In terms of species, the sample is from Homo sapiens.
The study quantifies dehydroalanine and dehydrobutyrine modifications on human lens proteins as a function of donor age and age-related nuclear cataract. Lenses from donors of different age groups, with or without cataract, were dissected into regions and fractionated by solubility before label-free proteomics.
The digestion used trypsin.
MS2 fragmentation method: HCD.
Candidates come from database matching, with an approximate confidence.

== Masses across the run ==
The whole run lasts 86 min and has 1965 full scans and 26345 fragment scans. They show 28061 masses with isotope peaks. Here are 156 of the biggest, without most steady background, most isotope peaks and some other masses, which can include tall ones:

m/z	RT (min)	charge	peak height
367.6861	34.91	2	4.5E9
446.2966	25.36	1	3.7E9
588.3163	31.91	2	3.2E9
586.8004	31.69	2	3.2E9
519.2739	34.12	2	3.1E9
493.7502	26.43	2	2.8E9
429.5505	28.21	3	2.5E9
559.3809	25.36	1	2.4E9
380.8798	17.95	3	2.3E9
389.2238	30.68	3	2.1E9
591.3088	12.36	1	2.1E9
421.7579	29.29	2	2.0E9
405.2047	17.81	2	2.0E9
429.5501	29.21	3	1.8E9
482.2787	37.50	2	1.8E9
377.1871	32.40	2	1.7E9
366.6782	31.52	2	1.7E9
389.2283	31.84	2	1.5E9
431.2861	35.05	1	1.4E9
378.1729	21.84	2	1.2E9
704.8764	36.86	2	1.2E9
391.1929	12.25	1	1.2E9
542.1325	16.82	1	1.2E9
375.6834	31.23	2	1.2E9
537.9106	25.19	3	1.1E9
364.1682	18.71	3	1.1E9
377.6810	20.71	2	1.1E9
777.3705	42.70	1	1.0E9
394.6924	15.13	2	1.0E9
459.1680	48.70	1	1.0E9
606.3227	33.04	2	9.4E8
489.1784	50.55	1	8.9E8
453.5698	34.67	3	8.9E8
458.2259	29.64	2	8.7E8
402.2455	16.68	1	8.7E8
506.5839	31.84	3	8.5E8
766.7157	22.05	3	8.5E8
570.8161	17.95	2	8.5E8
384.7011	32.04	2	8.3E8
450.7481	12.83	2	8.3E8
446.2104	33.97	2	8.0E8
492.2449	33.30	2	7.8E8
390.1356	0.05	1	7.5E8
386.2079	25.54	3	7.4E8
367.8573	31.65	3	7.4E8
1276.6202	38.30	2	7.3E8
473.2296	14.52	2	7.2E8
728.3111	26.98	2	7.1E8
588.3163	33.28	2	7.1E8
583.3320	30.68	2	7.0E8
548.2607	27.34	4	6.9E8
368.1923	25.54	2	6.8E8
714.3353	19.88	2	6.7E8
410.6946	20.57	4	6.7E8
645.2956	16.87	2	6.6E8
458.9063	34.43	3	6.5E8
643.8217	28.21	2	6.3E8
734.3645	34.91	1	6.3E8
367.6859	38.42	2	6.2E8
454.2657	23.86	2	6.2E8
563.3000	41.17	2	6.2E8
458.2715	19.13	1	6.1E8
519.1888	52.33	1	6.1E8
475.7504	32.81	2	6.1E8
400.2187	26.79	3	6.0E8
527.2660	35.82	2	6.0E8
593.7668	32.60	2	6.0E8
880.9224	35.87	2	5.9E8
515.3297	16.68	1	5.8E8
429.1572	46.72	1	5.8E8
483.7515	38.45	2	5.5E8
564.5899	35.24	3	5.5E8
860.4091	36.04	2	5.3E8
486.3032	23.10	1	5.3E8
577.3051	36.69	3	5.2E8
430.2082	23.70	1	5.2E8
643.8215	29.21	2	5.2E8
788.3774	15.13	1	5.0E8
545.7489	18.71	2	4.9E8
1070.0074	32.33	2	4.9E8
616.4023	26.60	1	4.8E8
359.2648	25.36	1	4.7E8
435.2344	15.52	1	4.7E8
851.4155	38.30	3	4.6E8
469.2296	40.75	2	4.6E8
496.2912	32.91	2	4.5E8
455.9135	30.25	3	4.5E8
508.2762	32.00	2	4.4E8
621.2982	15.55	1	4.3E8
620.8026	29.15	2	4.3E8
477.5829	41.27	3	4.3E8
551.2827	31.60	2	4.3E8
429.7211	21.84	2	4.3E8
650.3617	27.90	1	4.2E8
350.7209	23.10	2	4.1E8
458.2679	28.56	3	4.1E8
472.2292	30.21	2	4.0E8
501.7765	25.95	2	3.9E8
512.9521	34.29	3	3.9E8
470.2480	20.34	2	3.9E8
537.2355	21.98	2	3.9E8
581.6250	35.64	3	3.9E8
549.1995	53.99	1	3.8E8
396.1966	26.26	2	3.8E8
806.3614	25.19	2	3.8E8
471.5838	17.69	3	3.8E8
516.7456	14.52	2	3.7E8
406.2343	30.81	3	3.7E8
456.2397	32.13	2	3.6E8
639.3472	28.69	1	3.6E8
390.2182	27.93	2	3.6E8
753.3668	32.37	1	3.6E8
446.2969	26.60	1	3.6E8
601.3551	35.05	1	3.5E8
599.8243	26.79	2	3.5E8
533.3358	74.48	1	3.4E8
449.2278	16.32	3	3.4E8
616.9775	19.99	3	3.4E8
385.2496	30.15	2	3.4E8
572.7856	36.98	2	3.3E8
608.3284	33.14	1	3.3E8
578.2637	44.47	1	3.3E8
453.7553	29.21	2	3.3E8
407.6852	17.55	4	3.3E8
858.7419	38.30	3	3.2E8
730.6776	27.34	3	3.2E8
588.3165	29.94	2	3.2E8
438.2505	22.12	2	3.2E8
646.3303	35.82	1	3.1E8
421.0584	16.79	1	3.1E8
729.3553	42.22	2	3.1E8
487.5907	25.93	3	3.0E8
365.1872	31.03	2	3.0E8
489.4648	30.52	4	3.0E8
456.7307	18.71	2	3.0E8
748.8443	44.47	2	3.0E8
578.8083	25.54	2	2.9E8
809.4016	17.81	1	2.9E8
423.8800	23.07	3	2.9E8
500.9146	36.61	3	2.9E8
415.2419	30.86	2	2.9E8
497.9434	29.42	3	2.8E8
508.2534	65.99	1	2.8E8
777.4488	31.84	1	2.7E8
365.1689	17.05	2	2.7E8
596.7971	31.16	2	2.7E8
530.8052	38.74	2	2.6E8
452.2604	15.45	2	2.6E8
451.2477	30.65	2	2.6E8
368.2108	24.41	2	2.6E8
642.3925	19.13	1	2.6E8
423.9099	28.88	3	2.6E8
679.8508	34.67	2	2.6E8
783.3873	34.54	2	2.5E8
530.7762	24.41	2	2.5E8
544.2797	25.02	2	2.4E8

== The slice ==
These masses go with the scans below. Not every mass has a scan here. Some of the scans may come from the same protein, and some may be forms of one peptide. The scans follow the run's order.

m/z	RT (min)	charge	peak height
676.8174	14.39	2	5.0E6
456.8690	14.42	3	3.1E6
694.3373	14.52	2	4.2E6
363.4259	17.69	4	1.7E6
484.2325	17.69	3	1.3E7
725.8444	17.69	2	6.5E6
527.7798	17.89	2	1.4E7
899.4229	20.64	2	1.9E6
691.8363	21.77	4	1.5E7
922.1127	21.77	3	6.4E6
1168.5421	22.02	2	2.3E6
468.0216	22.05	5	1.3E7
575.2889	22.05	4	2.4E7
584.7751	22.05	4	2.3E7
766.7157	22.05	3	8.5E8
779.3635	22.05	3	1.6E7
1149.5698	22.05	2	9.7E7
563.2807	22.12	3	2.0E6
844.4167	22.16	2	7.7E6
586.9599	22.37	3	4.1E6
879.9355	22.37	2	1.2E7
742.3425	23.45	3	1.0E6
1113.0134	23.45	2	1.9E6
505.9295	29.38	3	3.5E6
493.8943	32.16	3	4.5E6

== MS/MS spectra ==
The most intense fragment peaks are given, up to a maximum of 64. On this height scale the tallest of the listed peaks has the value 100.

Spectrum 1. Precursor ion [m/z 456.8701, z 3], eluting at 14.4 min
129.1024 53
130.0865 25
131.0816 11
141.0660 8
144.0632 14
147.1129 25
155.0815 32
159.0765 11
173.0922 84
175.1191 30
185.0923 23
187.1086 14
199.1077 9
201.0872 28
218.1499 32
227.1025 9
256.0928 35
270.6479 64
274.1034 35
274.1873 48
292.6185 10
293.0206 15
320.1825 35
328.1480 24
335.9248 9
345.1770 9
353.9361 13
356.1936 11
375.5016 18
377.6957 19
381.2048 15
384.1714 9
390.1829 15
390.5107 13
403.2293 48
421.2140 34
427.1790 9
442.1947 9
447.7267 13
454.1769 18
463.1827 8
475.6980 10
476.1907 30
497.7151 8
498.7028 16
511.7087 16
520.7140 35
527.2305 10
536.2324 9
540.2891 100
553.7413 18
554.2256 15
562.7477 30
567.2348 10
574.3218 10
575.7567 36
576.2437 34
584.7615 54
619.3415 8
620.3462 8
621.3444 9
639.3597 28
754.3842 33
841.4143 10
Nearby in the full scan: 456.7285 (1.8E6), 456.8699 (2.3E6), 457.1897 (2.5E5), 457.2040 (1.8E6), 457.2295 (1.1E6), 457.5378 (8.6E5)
Call: AEPEKTEGAAEAK + a calcium ion in place of two protons (+37.947 Da) (site open)
Est. probability: 90%
From: Brain acid soluble protein 1 (BASP1, P80723)
Ion assignments: 147.1129 is y1 +K | 218.1499 is y2 +A | 536.2324 is y10^2+ | 584.7615 is y11^2+ +P | 201.0872 is b2 +AE | 427.1790 is b4 +PE | 476.1907 is b9^2+ | 511.7087 is b10^2+ +A | 129.1024 is y1-H2O | 130.0865 is y1-NH3 | 527.2305 is y10-H2O^2+ | 575.7567 is y11-H2O^2+ | 576.2437 is y11-NH3^2+ | 173.0922 is a2

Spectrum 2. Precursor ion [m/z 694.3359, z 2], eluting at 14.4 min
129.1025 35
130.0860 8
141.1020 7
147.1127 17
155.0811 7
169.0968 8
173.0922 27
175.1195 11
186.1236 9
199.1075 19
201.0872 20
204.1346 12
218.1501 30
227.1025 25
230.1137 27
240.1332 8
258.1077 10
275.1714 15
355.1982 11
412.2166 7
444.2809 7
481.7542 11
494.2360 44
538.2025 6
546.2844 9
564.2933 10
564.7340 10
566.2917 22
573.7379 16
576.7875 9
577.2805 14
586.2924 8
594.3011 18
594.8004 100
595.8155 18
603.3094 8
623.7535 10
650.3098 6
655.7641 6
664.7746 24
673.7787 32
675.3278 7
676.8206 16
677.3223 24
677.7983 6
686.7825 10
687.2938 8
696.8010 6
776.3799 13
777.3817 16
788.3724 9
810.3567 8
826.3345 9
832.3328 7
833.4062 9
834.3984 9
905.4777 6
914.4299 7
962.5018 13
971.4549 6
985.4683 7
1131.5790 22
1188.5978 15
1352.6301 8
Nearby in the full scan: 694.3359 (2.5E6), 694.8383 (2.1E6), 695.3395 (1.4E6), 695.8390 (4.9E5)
Call: AEPE[+57.0215]KTEGAAEAK
Est. probability: 40%
Other contenders: AEPEK[+57.0215]TEGAAEAK (30%); another sequence or form (30%)
Positional isomers that this scan does not fully resolve.
From: Brain acid soluble protein 1 (BASP1, P80723), if the peptide is right
Ion assignments, taking the likeliest candidate: 147.1127 is y1 +K | 218.1501 is y2 +A | 546.2844 is y6 | 675.3278 is y7 +E | 776.3799 is y8 +T | 594.3011 is y11^2+ +PE[+57.0215]K | 201.0872 is b2 +AE | 129.1025 is y1-H2O | 130.0860 is y1-NH3 | 650.3098 is y12-NH3^2+ | 173.0922 is a2

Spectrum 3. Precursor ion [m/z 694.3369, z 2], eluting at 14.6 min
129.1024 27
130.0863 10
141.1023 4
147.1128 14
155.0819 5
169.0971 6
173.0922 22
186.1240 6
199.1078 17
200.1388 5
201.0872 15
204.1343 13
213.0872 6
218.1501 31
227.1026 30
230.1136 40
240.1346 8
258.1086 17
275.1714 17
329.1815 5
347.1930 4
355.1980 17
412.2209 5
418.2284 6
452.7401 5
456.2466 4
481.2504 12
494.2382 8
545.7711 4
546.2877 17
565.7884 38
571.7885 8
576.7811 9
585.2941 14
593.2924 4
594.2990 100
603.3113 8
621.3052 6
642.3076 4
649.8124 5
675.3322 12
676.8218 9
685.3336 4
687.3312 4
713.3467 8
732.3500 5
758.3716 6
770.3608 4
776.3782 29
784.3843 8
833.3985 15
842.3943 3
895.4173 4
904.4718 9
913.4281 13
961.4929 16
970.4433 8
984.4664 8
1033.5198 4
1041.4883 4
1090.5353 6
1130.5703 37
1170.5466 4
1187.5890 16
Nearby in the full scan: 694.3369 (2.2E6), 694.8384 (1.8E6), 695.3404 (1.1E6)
Call: no peptide assigned

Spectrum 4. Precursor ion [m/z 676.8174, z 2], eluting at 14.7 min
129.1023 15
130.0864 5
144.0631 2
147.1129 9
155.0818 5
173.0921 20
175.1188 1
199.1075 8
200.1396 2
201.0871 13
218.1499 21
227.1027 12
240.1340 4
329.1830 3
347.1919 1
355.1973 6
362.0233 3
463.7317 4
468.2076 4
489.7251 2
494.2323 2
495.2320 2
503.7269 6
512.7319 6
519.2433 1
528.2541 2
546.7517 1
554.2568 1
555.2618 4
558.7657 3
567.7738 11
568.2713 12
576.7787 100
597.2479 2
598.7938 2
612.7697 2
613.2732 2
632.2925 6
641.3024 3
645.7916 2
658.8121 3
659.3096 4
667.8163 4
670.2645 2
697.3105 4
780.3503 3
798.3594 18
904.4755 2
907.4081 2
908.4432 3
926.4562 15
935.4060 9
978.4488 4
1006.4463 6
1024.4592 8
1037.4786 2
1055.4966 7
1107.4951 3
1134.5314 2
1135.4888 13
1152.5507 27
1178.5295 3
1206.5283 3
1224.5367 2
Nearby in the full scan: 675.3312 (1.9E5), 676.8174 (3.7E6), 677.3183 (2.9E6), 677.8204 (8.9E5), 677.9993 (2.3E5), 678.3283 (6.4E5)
Relative to scan 1, the neutral mass is about 15.97 Da lighter. Shared peaks include scan 1's b2, y1 and y2. Moved by the same mass, divided by the ion's charge: scan 1's b9^2+ to 468.2076, b10^2+ to 503.7269, y10^2+ to 528.2541, y11^2+ to 576.7787.
Call: AEPEKTEGAAEAK plus a sodium ion in place of a proton (+21.982 Da), site not determined
Est. probability: 90%
From: Brain acid soluble protein 1 (BASP1, P80723)
Ion assignments: 147.1129 is y1 +K | 218.1499 is y2 +A | 347.1919 is y3 +E | 697.3105 is y7 | 798.3594 is y8 +T | 926.4562 is y9 +K | 463.7317 is y9^2+ | 1055.4966 is y10 +E | 528.2541 is y10^2+ | 1152.5507 is y11 +P | 576.7787 is y11^2+ | 641.3024 is y12^2+ +E | 201.0871 is b2 +AE | 935.4060 is b9 | 468.2076 is b9^2+ | 1006.4463 is b10 +A | 503.7269 is b10^2+ | 1135.4888 is b11 +E | 1206.5283 is b12 +A | 129.1023 is y1-H2O | 130.0864 is y1-NH3 | 200.1396 is y2-H2O | 329.1830 is y3-H2O | 780.3503 is y8-H2O | 908.4432 is y9-H2O | 1037.4786 is y10-H2O | 519.2433 is y10-H2O^2+ | 1134.5314 is y11-H2O | 567.7738 is y11-H2O^2+ | 568.2713 is y11-NH3^2+ | 632.2925 is y12-H2O^2+ | 173.0921 is a2 | 907.4081 is a9 | 978.4488 is a10 | 1107.4951 is a11 | 1178.5295 is a12 | 667.8163 is p-H2O^2+ | 199.1075 is int. EP-CO | 227.1027 is int. EP | 355.1973 is int. PEK

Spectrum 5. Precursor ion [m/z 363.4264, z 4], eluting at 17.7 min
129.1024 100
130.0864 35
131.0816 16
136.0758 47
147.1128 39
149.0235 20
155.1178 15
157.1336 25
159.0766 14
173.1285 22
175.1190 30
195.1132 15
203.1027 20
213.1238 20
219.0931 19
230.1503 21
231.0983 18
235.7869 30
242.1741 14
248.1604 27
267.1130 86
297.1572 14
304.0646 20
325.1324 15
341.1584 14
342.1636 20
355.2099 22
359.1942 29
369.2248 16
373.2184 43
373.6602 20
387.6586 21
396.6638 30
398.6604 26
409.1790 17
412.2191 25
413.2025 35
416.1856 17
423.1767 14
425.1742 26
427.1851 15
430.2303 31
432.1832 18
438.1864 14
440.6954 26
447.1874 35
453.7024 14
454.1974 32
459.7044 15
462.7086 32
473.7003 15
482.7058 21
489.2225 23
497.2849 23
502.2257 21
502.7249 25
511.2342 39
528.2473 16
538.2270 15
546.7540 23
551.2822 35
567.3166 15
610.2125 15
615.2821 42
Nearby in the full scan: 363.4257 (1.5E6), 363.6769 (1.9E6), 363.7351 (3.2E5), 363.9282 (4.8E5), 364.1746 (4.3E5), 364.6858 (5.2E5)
Call: KTEAPAAPAAQETK and a calcium ion in place of two protons (+37.947 Da), position not fixed by the fragments
Est. probability: 90%
From: Brain acid soluble protein 1 (BASP1, P80723)
Ion assignments: 147.1128 is y1 +K | 248.1604 is y2 +T | 427.1851 is y8^2+ | 462.7086 is y9^2+ +A | 511.2342 is y10^2+ +P | 546.7540 is y11^2+ +A | 230.1503 is b2 +KT | 359.1942 is b3 +E | 430.2303 is b4 +A | 129.1024 is y1-H2O | 130.0864 is y1-NH3 | 453.7024 is y9-H2O^2+ | 454.1974 is y9-NH3^2+ | 502.2257 is y10-H2O^2+ | 502.7249 is y10-NH3^2+ | 213.1238 is b2-NH3 | 342.1636 is b3-NH3 | 412.2191 is b4-H2O | 413.2025 is b4-NH3

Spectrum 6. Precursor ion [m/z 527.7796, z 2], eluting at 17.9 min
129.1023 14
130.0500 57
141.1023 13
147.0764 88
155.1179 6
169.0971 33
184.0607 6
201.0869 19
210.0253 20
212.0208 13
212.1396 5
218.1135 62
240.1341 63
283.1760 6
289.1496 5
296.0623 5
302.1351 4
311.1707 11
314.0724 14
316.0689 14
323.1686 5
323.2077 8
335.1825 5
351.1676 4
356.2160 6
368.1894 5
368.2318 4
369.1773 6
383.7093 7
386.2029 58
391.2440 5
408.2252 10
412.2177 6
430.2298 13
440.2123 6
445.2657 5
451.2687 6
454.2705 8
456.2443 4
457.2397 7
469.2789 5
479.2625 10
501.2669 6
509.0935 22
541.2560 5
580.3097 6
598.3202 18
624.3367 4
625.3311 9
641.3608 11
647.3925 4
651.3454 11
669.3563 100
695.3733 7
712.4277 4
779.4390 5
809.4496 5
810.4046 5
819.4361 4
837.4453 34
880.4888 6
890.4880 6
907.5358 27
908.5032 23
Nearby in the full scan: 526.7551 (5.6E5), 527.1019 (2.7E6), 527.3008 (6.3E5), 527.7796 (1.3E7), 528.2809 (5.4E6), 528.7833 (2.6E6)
Call: KTEAPAAPAAQ
Est. probability: 99%
From: Brain acid soluble protein 1 (BASP1, P80723)
Ion assignments: 147.0764 is y1 +Q | 218.1135 is y2 +A | 289.1496 is y3 +A | 386.2029 is y4 +P | 457.2397 is y5 +A | 625.3311 is y7 +PA | 430.2298 is b4 | 598.3202 is b6 +PA | 669.3563 is b7 +A | 335.1825 is b7^2+ | 383.7093 is b8^2+ +P | 837.4453 is b9 +A | 130.0500 is y1-NH3 | 201.0869 is y2-NH3 | 369.1773 is y4-NH3 | 440.2123 is y5-NH3 | 212.1396 is b2-H2O | 412.2177 is b4-H2O | 580.3097 is b6-H2O | 651.3454 is b7-H2O | 819.4361 is b9-H2O | 641.3608 is a7 | 809.4496 is a9 | 141.1023 is int. AP-CO | 169.0971 is int. AP | 240.1341 is int. APA | 302.1351 is int. TEA | 311.1707 is int. APAA | 408.2252 is int. PAAPA | 479.2625 is int. PAAPAA

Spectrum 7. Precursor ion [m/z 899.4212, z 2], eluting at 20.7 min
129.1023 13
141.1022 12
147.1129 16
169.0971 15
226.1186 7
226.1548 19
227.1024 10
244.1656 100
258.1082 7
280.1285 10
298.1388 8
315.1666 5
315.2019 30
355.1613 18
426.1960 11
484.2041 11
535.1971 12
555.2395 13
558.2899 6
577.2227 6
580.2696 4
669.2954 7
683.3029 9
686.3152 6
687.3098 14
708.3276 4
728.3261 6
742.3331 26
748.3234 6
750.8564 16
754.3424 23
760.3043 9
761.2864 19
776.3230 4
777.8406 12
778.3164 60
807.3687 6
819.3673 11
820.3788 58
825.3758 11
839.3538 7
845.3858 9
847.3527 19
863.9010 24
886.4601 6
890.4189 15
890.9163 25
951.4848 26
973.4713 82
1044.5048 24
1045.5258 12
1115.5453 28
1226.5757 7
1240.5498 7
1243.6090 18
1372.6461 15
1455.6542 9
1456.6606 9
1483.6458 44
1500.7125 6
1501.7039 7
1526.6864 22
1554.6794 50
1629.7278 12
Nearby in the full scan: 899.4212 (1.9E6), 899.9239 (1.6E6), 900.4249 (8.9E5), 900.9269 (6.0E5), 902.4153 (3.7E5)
Call: unidentified

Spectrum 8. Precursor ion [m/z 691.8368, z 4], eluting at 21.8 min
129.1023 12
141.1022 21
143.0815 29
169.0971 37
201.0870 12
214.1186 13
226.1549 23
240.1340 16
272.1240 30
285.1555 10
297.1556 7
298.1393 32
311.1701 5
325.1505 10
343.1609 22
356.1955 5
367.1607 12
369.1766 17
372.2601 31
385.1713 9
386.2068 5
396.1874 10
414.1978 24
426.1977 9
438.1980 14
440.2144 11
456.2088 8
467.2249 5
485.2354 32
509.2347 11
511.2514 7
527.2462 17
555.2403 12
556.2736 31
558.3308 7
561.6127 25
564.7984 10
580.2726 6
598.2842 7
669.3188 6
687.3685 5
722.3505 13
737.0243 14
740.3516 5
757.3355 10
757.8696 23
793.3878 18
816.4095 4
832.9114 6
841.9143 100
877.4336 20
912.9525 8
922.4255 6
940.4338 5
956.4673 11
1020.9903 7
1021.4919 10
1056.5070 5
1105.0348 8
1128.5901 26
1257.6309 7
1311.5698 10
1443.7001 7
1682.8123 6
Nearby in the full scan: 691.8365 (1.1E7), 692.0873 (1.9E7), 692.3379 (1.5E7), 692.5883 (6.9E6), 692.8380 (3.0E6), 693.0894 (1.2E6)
Call: AAEAAAAPAESAAPAAGEEPSKEEGEPKK
Est. probability: 99%
From: Brain acid soluble protein 1 (BASP1, P80723)
Ion assignments: 372.2601 is y3 +PKK | 687.3685 is y6 +EGE | 816.4095 is y7 +E | 1128.5901 is y10 +PSK | 564.7984 is y10^2+ | 1257.6309 is y11 +E | 1443.7001 is y13 +GE | 722.3505 is y13^2+ | 757.8696 is y14^2+ +A | 793.3878 is y15^2+ +A | 1682.8123 is y16 +P | 841.9143 is y16^2+ | 561.6127 is y16^3+ | 877.4336 is y17^2+ +A | 912.9525 is y18^2+ +A | 956.4673 is y19^2+ +S | 1020.9903 is y20^2+ +E | 1056.5070 is y21^2+ +A | 1105.0348 is y22^2+ +P | 737.0243 is y22^3+ | 143.0815 is b2 +AA | 272.1240 is b3 +E | 343.1609 is b4 +A | 414.1978 is b5 +A | 485.2354 is b6 +A | 556.2736 is b7 +A | 940.4338 is b11 | 129.1023 is y1-H2O | 832.9114 is y16-H2O^2+ | 325.1505 is b4-H2O | 396.1874 is b5-H2O | 467.2249 is b6-H2O | 922.4255 is b11-H2O | 141.1022 is int. AP-CO | 169.0971 is int. AP | 201.0870 is int. AE | 214.1186 is int. AAA | 226.1549 is int. PK | 240.1340 is int. AAP | 285.1555 is int. AAAA | 297.1556 is int. PAAG | 298.1393 is int. PAE | 311.1701 is int. AAAP | 369.1766 is int. APAE | 385.1713 is int. PAES | 426.1977 is int. PAAGE | 456.2088 is int. PAESA | 527.2462 is int. PAESAA | 555.2403 is int. PAAGEE | 1021.4919 is y20^2+ 13C

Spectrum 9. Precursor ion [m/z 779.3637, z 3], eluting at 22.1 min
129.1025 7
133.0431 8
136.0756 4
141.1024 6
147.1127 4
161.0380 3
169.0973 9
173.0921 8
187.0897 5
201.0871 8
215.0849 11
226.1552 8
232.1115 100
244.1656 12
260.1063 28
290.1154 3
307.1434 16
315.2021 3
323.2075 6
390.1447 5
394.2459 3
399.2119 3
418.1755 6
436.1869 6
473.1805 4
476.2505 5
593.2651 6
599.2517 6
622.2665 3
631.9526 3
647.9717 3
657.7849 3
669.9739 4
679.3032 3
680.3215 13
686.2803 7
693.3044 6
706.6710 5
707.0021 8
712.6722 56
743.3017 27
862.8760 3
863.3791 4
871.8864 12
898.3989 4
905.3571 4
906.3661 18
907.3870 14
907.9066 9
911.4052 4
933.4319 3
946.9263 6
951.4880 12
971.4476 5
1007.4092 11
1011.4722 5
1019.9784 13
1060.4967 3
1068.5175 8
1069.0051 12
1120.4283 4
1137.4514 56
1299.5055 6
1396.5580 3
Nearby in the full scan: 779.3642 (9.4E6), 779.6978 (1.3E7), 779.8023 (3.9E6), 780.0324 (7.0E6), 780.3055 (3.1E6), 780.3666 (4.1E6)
Call: AEPPKAPEQEQAAPGPAAGGEAPK and a calcium ion in place of two protons (+37.947 Da), position not fixed by the fragments
Est. probability: 90%
From: Brain acid soluble protein 1 (BASP1, P80723)
Ion assignments: 147.1127 is y1 +K | 244.1656 is y2 +P | 315.2021 is y3 +A | 399.2119 is y9^2+ | 951.4880 is y11 +PG | 476.2505 is y11^2+ | 871.8864 is y18^2+ | 971.4476 is y20^2+ +KA | 1019.9784 is y21^2+ +P | 680.3215 is y21^3+ | 712.6722 is y22^3+ +P | 201.0871 is b2 +AE | 622.2665 is b11^2+ | 657.7849 is b12^2+ +A | 693.3044 is b13^2+ +A | 946.9263 is b20^2+ | 129.1025 is y1-H2O | 226.1552 is y2-H2O | 862.8760 is y18-H2O^2+ | 863.3791 is y18-NH3^2+ | 898.3989 is y19-H2O^2+ | 1011.4722 is y21-NH3^2+ | 173.0921 is a2 | 323.2075 is int. PPK | 394.2459 is int. PPKA

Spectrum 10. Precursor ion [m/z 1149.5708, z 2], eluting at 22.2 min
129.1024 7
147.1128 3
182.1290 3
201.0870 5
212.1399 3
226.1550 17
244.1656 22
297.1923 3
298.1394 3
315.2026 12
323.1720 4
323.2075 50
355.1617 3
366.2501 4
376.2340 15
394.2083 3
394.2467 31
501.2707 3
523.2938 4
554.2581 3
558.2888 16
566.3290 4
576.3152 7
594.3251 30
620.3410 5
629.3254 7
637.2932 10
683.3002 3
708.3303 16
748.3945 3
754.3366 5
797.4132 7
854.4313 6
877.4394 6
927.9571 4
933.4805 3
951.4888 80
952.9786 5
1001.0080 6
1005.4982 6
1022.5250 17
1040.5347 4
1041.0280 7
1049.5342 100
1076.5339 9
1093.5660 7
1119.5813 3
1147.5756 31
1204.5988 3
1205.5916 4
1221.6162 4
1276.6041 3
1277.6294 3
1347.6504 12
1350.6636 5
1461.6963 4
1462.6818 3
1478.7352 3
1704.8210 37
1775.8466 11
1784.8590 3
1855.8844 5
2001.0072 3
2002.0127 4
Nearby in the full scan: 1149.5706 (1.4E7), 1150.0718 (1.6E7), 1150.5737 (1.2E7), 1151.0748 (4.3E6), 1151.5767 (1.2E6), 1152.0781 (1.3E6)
Relative to scan 9, the neutral mass is about 37.94 Da lighter. Shared peaks include scan 9's b2, y1, y2, y3 and y11. Moved by the same mass, divided by the ion's charge: scan 9's b20^2+ to 927.9571, y21^2+ to 1001.0080.
Call: AEPPKAPEQEQAAPGPAAGGEAPK
Est. probability: 99%
From: Brain acid soluble protein 1 (BASP1, P80723)
Ion assignments: 147.1128 is y1 +K | 244.1656 is y2 +P | 315.2026 is y3 +A | 501.2707 is y5 +GE | 558.2888 is y6 +G | 629.3254 is y7 +A | 797.4132 is y9 +PA | 854.4313 is y10 +G | 951.4888 is y11 +P | 1022.5250 is y12 +A | 1093.5660 is y13 +A | 1221.6162 is y14 +Q | 1350.6636 is y15 +E | 1478.7352 is y16 +Q | 1704.8210 is y18 +PE | 1775.8466 is y19 +A | 2001.0072 is y21 +PK | 1001.0080 is y21^2+ | 1049.5342 is y22^2+ +P | 201.0870 is b2 +AE | 298.1394 is b3 +P | 523.2938 is b5 +PK | 594.3251 is b6 +A | 1205.5916 is b11 | 1276.6041 is b12 +A | 1347.6504 is b13 +A | 927.9571 is b20^2+ | 1076.5339 is b23^2+ +EAP | 129.1024 is y1-H2O | 226.1550 is y2-H2O | 297.1923 is y3-H2O | 933.4805 is y11-H2O | 1005.4982 is y12-NH3 | 1204.5988 is y14-NH3 | 1461.6963 is y16-NH3 | 1040.5347 is y22-H2O^2+ | 1041.0280 is y22-NH3^2+ | 576.3152 is b6-H2O | 566.3290 is a6 | 323.1720 is int. APGP | 323.2075 is int. PPK | 355.1617 is int. PEQ | 394.2083 is int. PGPAA | 394.2467 is int. PPKA | 620.3410 is int. PPKAPE | 683.3002 is int. PEQEQA | 2002.0127 is y21 13C

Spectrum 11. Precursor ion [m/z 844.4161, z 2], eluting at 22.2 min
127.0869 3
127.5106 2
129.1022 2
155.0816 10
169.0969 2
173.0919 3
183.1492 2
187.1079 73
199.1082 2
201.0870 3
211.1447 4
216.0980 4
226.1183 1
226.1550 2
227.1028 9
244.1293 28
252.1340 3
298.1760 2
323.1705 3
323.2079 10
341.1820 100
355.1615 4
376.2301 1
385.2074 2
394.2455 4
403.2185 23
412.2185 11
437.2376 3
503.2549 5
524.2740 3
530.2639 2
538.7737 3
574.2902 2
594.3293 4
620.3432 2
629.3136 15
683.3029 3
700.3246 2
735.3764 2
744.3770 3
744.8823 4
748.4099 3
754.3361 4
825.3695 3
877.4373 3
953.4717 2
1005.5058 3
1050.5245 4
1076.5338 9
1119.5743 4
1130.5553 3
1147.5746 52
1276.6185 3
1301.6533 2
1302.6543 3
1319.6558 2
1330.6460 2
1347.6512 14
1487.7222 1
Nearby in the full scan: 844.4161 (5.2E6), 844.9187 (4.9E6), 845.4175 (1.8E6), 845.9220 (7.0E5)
Against scan 10, this peptide measures about 610.31 Da lighter. Recurring here: that scan's b2, b6, b12 and b13. Shifted by that mass, divided by the ion's charge: scan 10's y9 to 187.1079 (y2 here), y10 to 244.1293 (y3 here), y11 to 341.1820 (y4 here), y12 to 412.2185 (y5 here), y22^2+ to 744.3770 (y15^2+ here).
Call: AEPPKAPEQEQAAPGPA
Est. probability: 85%
Other contenders: AEPPKAPEQQEAAPGPA (5%)
The order of two neighbouring residues is in doubt.
From: Brain acid soluble protein 1 (BASP1, P80723)
Ion assignments, taking the likeliest candidate: 187.1079 is y2 +PA | 244.1293 is y3 +G | 341.1820 is y4 +P | 412.2185 is y5 +A | 744.3770 is y15^2+ | 201.0870 is b2 +AE | 594.3293 is b6 | 1276.6185 is b12 | 1347.6512 is b13 +A | 169.0969 is y2-H2O | 226.1183 is y3-H2O | 323.1705 is y4-H2O | 735.3764 is y15-H2O^2+ | 530.2639 is b10-H2O^2+ | 173.0919 is a2 | 1319.6558 is a13 | 127.0869 is int. PG-CO | 155.0816 is int. PG | 199.1082 is int. EP-CO | 226.1550 is int. PK | 227.1028 is int. EP | 252.1340 is int. PGP | 323.2079 is int. PPK | 355.1615 is int. PEQ | 394.2455 is int. PPKA | 620.3432 is int. PPKAPE | 683.3029 is int. PEQEQA | 744.8823 is y15^2+ 13C

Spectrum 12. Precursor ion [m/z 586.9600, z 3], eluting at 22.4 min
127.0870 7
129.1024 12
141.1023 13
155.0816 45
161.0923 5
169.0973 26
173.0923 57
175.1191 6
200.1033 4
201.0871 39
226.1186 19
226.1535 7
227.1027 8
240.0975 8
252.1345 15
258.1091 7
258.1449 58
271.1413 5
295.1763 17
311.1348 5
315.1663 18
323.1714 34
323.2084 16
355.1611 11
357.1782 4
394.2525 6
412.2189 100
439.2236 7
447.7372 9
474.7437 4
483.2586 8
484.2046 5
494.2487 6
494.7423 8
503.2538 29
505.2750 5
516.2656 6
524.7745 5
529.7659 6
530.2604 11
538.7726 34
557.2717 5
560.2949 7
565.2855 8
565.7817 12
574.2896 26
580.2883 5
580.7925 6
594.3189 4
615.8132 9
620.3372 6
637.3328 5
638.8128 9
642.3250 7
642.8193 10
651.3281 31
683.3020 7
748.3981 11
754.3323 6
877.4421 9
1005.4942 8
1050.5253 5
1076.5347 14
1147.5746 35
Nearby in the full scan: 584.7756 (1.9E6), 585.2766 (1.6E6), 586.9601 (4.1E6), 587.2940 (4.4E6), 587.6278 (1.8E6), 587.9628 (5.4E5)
Against scan 11, the neutral mass is about 71.04 Da heavier. Shared peaks include that scan's b2 and b6. Shifted by that mass: scan 11's y2 to 258.1449 (y3 here), y3 to 315.1663 (y4 here), y4 to 412.2189 (y5 here), y5 to 483.2586 (y6 here).
Call: AEPPKAPEQEQAAPGPAA
Est. probability: 85%
Other contenders: another sequence or form (15%)
From: Brain acid soluble protein 1 (BASP1, P80723)
Ion assignments: 161.0923 is y2 +AA | 258.1449 is y3 +P | 315.1663 is y4 +G | 412.2189 is y5 +P | 483.2586 is y6 +A | 201.0871 is b2 +AE | 594.3189 is b6 | 474.7437 is b9^2+ +PEQ | 638.8128 is b12^2+ +EQA | 505.2750 is b5-H2O | 530.2604 is b10-H2O^2+ | 173.0923 is a2 | 226.1186 is int. APG | 252.1345 is int. PGP | 271.1413 is int. QAA | 323.1714 is int. APGP | 323.2084 is int. PPK | 355.1611 is int. PEQ | 484.2046 is int. PEQE | 620.3372 is int. PPKAPE | 683.3020 is int. PEQEQA

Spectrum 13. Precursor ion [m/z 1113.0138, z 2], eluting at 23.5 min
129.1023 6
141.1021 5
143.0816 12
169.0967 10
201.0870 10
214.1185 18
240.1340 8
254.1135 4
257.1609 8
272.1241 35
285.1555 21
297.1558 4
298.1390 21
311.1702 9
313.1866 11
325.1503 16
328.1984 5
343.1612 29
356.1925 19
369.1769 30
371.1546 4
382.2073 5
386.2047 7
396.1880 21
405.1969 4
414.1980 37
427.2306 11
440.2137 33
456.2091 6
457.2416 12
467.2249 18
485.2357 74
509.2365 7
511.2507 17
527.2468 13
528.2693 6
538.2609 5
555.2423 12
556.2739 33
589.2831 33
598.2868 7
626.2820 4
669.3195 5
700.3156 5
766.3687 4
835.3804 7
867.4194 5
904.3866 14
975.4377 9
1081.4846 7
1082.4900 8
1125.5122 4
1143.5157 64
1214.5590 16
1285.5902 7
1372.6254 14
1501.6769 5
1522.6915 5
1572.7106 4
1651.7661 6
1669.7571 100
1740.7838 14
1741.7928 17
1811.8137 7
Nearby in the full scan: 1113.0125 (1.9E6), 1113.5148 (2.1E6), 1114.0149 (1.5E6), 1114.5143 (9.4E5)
Compared with scan 8, this peptide measures about 539.31 Da lighter. The peaks in common include scan 8's b2, b3, b4, b5, b6 and b7. Shifted by that mass, divided by the ion's charge: scan 8's y10 to 589.2831 (y5 here), y13 to 904.3866 (y8 here), y16 to 1143.5157 (y11 here), y22^2+ to 835.3804 (y17^2+ here).
Call: AAEAAAAPAESAAPAAGEEPSKEE
Est. probability: 99%
From: Brain acid soluble protein 1 (BASP1, P80723)
Ion assignments: 405.1969 is y3 +KEE | 589.2831 is y5 +PS | 904.3866 is y8 +GEE | 975.4377 is y9 +A | 1143.5157 is y11 +PA | 1214.5590 is y12 +A | 1285.5902 is y13 +A | 1372.6254 is y14 +S | 1501.6769 is y15 +E | 1572.7106 is y16 +A | 1669.7571 is y17 +P | 835.3804 is y17^2+ | 1740.7838 is y18 +A | 1811.8137 is y19 +A | 143.0816 is b2 +AA | 272.1241 is b3 +E | 343.1612 is b4 +A | 414.1980 is b5 +A | 485.2357 is b6 +A | 556.2739 is b7 +A | 700.3156 is y6-H2O | 1125.5122 is y11-H2O | 254.1135 is b3-H2O | 325.1503 is b4-H2O | 396.1880 is b5-H2O | 467.2249 is b6-H2O | 538.2609 is b7-H2O | 386.2047 is a5 | 457.2416 is a6 | 141.1021 is int. AP-CO | 169.0967 is int. AP | 201.0870 is int. AE | 214.1185 is int. AAA | 240.1340 is int. AAP | 285.1555 is int. AAAA | 297.1558 is int. PAAG | 298.1390 is int. PAE | 311.1702 is int. AAAP | 313.1866 is int. PSK | 369.1769 is int. APAE | 456.2091 is int. PAESA | 527.2468 is int. PAESAA | 555.2423 is int. PAAGEE | 1741.7928 is y18 13C

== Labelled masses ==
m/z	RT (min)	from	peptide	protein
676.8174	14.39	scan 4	AEPEKTEGAAEAK + a sodium ion in place of a proton (+21.982 Da) (site open)	BASP1
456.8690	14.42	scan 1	AEPEKTEGAAEAK with a calcium ion in place of two protons (+37.947 Da) (unlocalised)	BASP1
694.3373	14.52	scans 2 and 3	AEPE[+57.0215]KTEGAAEAK (only a guess)	BASP1, if the peptide is right
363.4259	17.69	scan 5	KTEAPAAPAAQETK with a calcium ion in place of two protons (+37.947 Da); the site is not settled	BASP1
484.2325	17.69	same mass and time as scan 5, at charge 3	KTEAPAAPAAQETK plus a calcium ion in place of two protons (+37.947 Da), site not determined	BASP1
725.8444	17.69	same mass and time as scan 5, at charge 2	KTEAPAAPAAQETK with a calcium ion in place of two protons (+37.947 Da) (unlocalised)	BASP1
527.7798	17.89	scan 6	KTEAPAAPAAQ	BASP1
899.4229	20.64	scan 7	no label	-
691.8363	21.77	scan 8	AAEAAAAPAESAAPAAGEEPSKEEGEPKK	BASP1
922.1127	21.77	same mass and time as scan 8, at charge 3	AAEAAAAPAESAAPAAGEEPSKEEGEPKK	BASP1
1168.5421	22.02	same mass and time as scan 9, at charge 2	AEPPKAPEQEQAAPGPAAGGEAPK + a calcium ion in place of two protons (+37.947 Da) (site open)	BASP1
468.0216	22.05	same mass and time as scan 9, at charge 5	AEPPKAPEQEQAAPGPAAGGEAPK plus a calcium ion in place of two protons (+37.947 Da), site not determined	BASP1
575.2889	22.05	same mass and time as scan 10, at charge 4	AEPPKAPEQEQAAPGPAAGGEAPK	BASP1
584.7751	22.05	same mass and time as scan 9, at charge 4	AEPPKAPEQEQAAPGPAAGGEAPK + a calcium ion in place of two protons (+37.947 Da) (site open)	BASP1
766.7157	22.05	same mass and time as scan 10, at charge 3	AEPPKAPEQEQAAPGPAAGGEAPK	BASP1
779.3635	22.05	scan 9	AEPPKAPEQEQAAPGPAAGGEAPK with a calcium ion in place of two protons (+37.947 Da) (unlocalised)	BASP1
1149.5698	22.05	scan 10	AEPPKAPEQEQAAPGPAAGGEAPK	BASP1
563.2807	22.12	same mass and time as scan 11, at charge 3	AEPPKAPEQEQAAPGPA	BASP1
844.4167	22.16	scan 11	AEPPKAPEQEQAAPGPA	BASP1
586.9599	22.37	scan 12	AEPPKAPEQEQAAPGPAA	BASP1
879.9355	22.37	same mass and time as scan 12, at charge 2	AEPPKAPEQEQAAPGPAA	BASP1
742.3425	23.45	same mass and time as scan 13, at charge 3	AAEAAAAPAESAAPAAGEEPSKEE	BASP1
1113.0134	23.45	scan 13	AAEAAAAPAESAAPAAGEEPSKEE	BASP1
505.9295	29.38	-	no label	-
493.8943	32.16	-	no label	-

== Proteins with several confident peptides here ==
- Scans 1, 4, 5, 6, 8, 9, 10, 11, 12 and 13: 8 peptides of Brain acid soluble protein 1 (BASP1, P80723). These scans cover residues 85-163 of its 227 residues. Scan 2 may belong here too.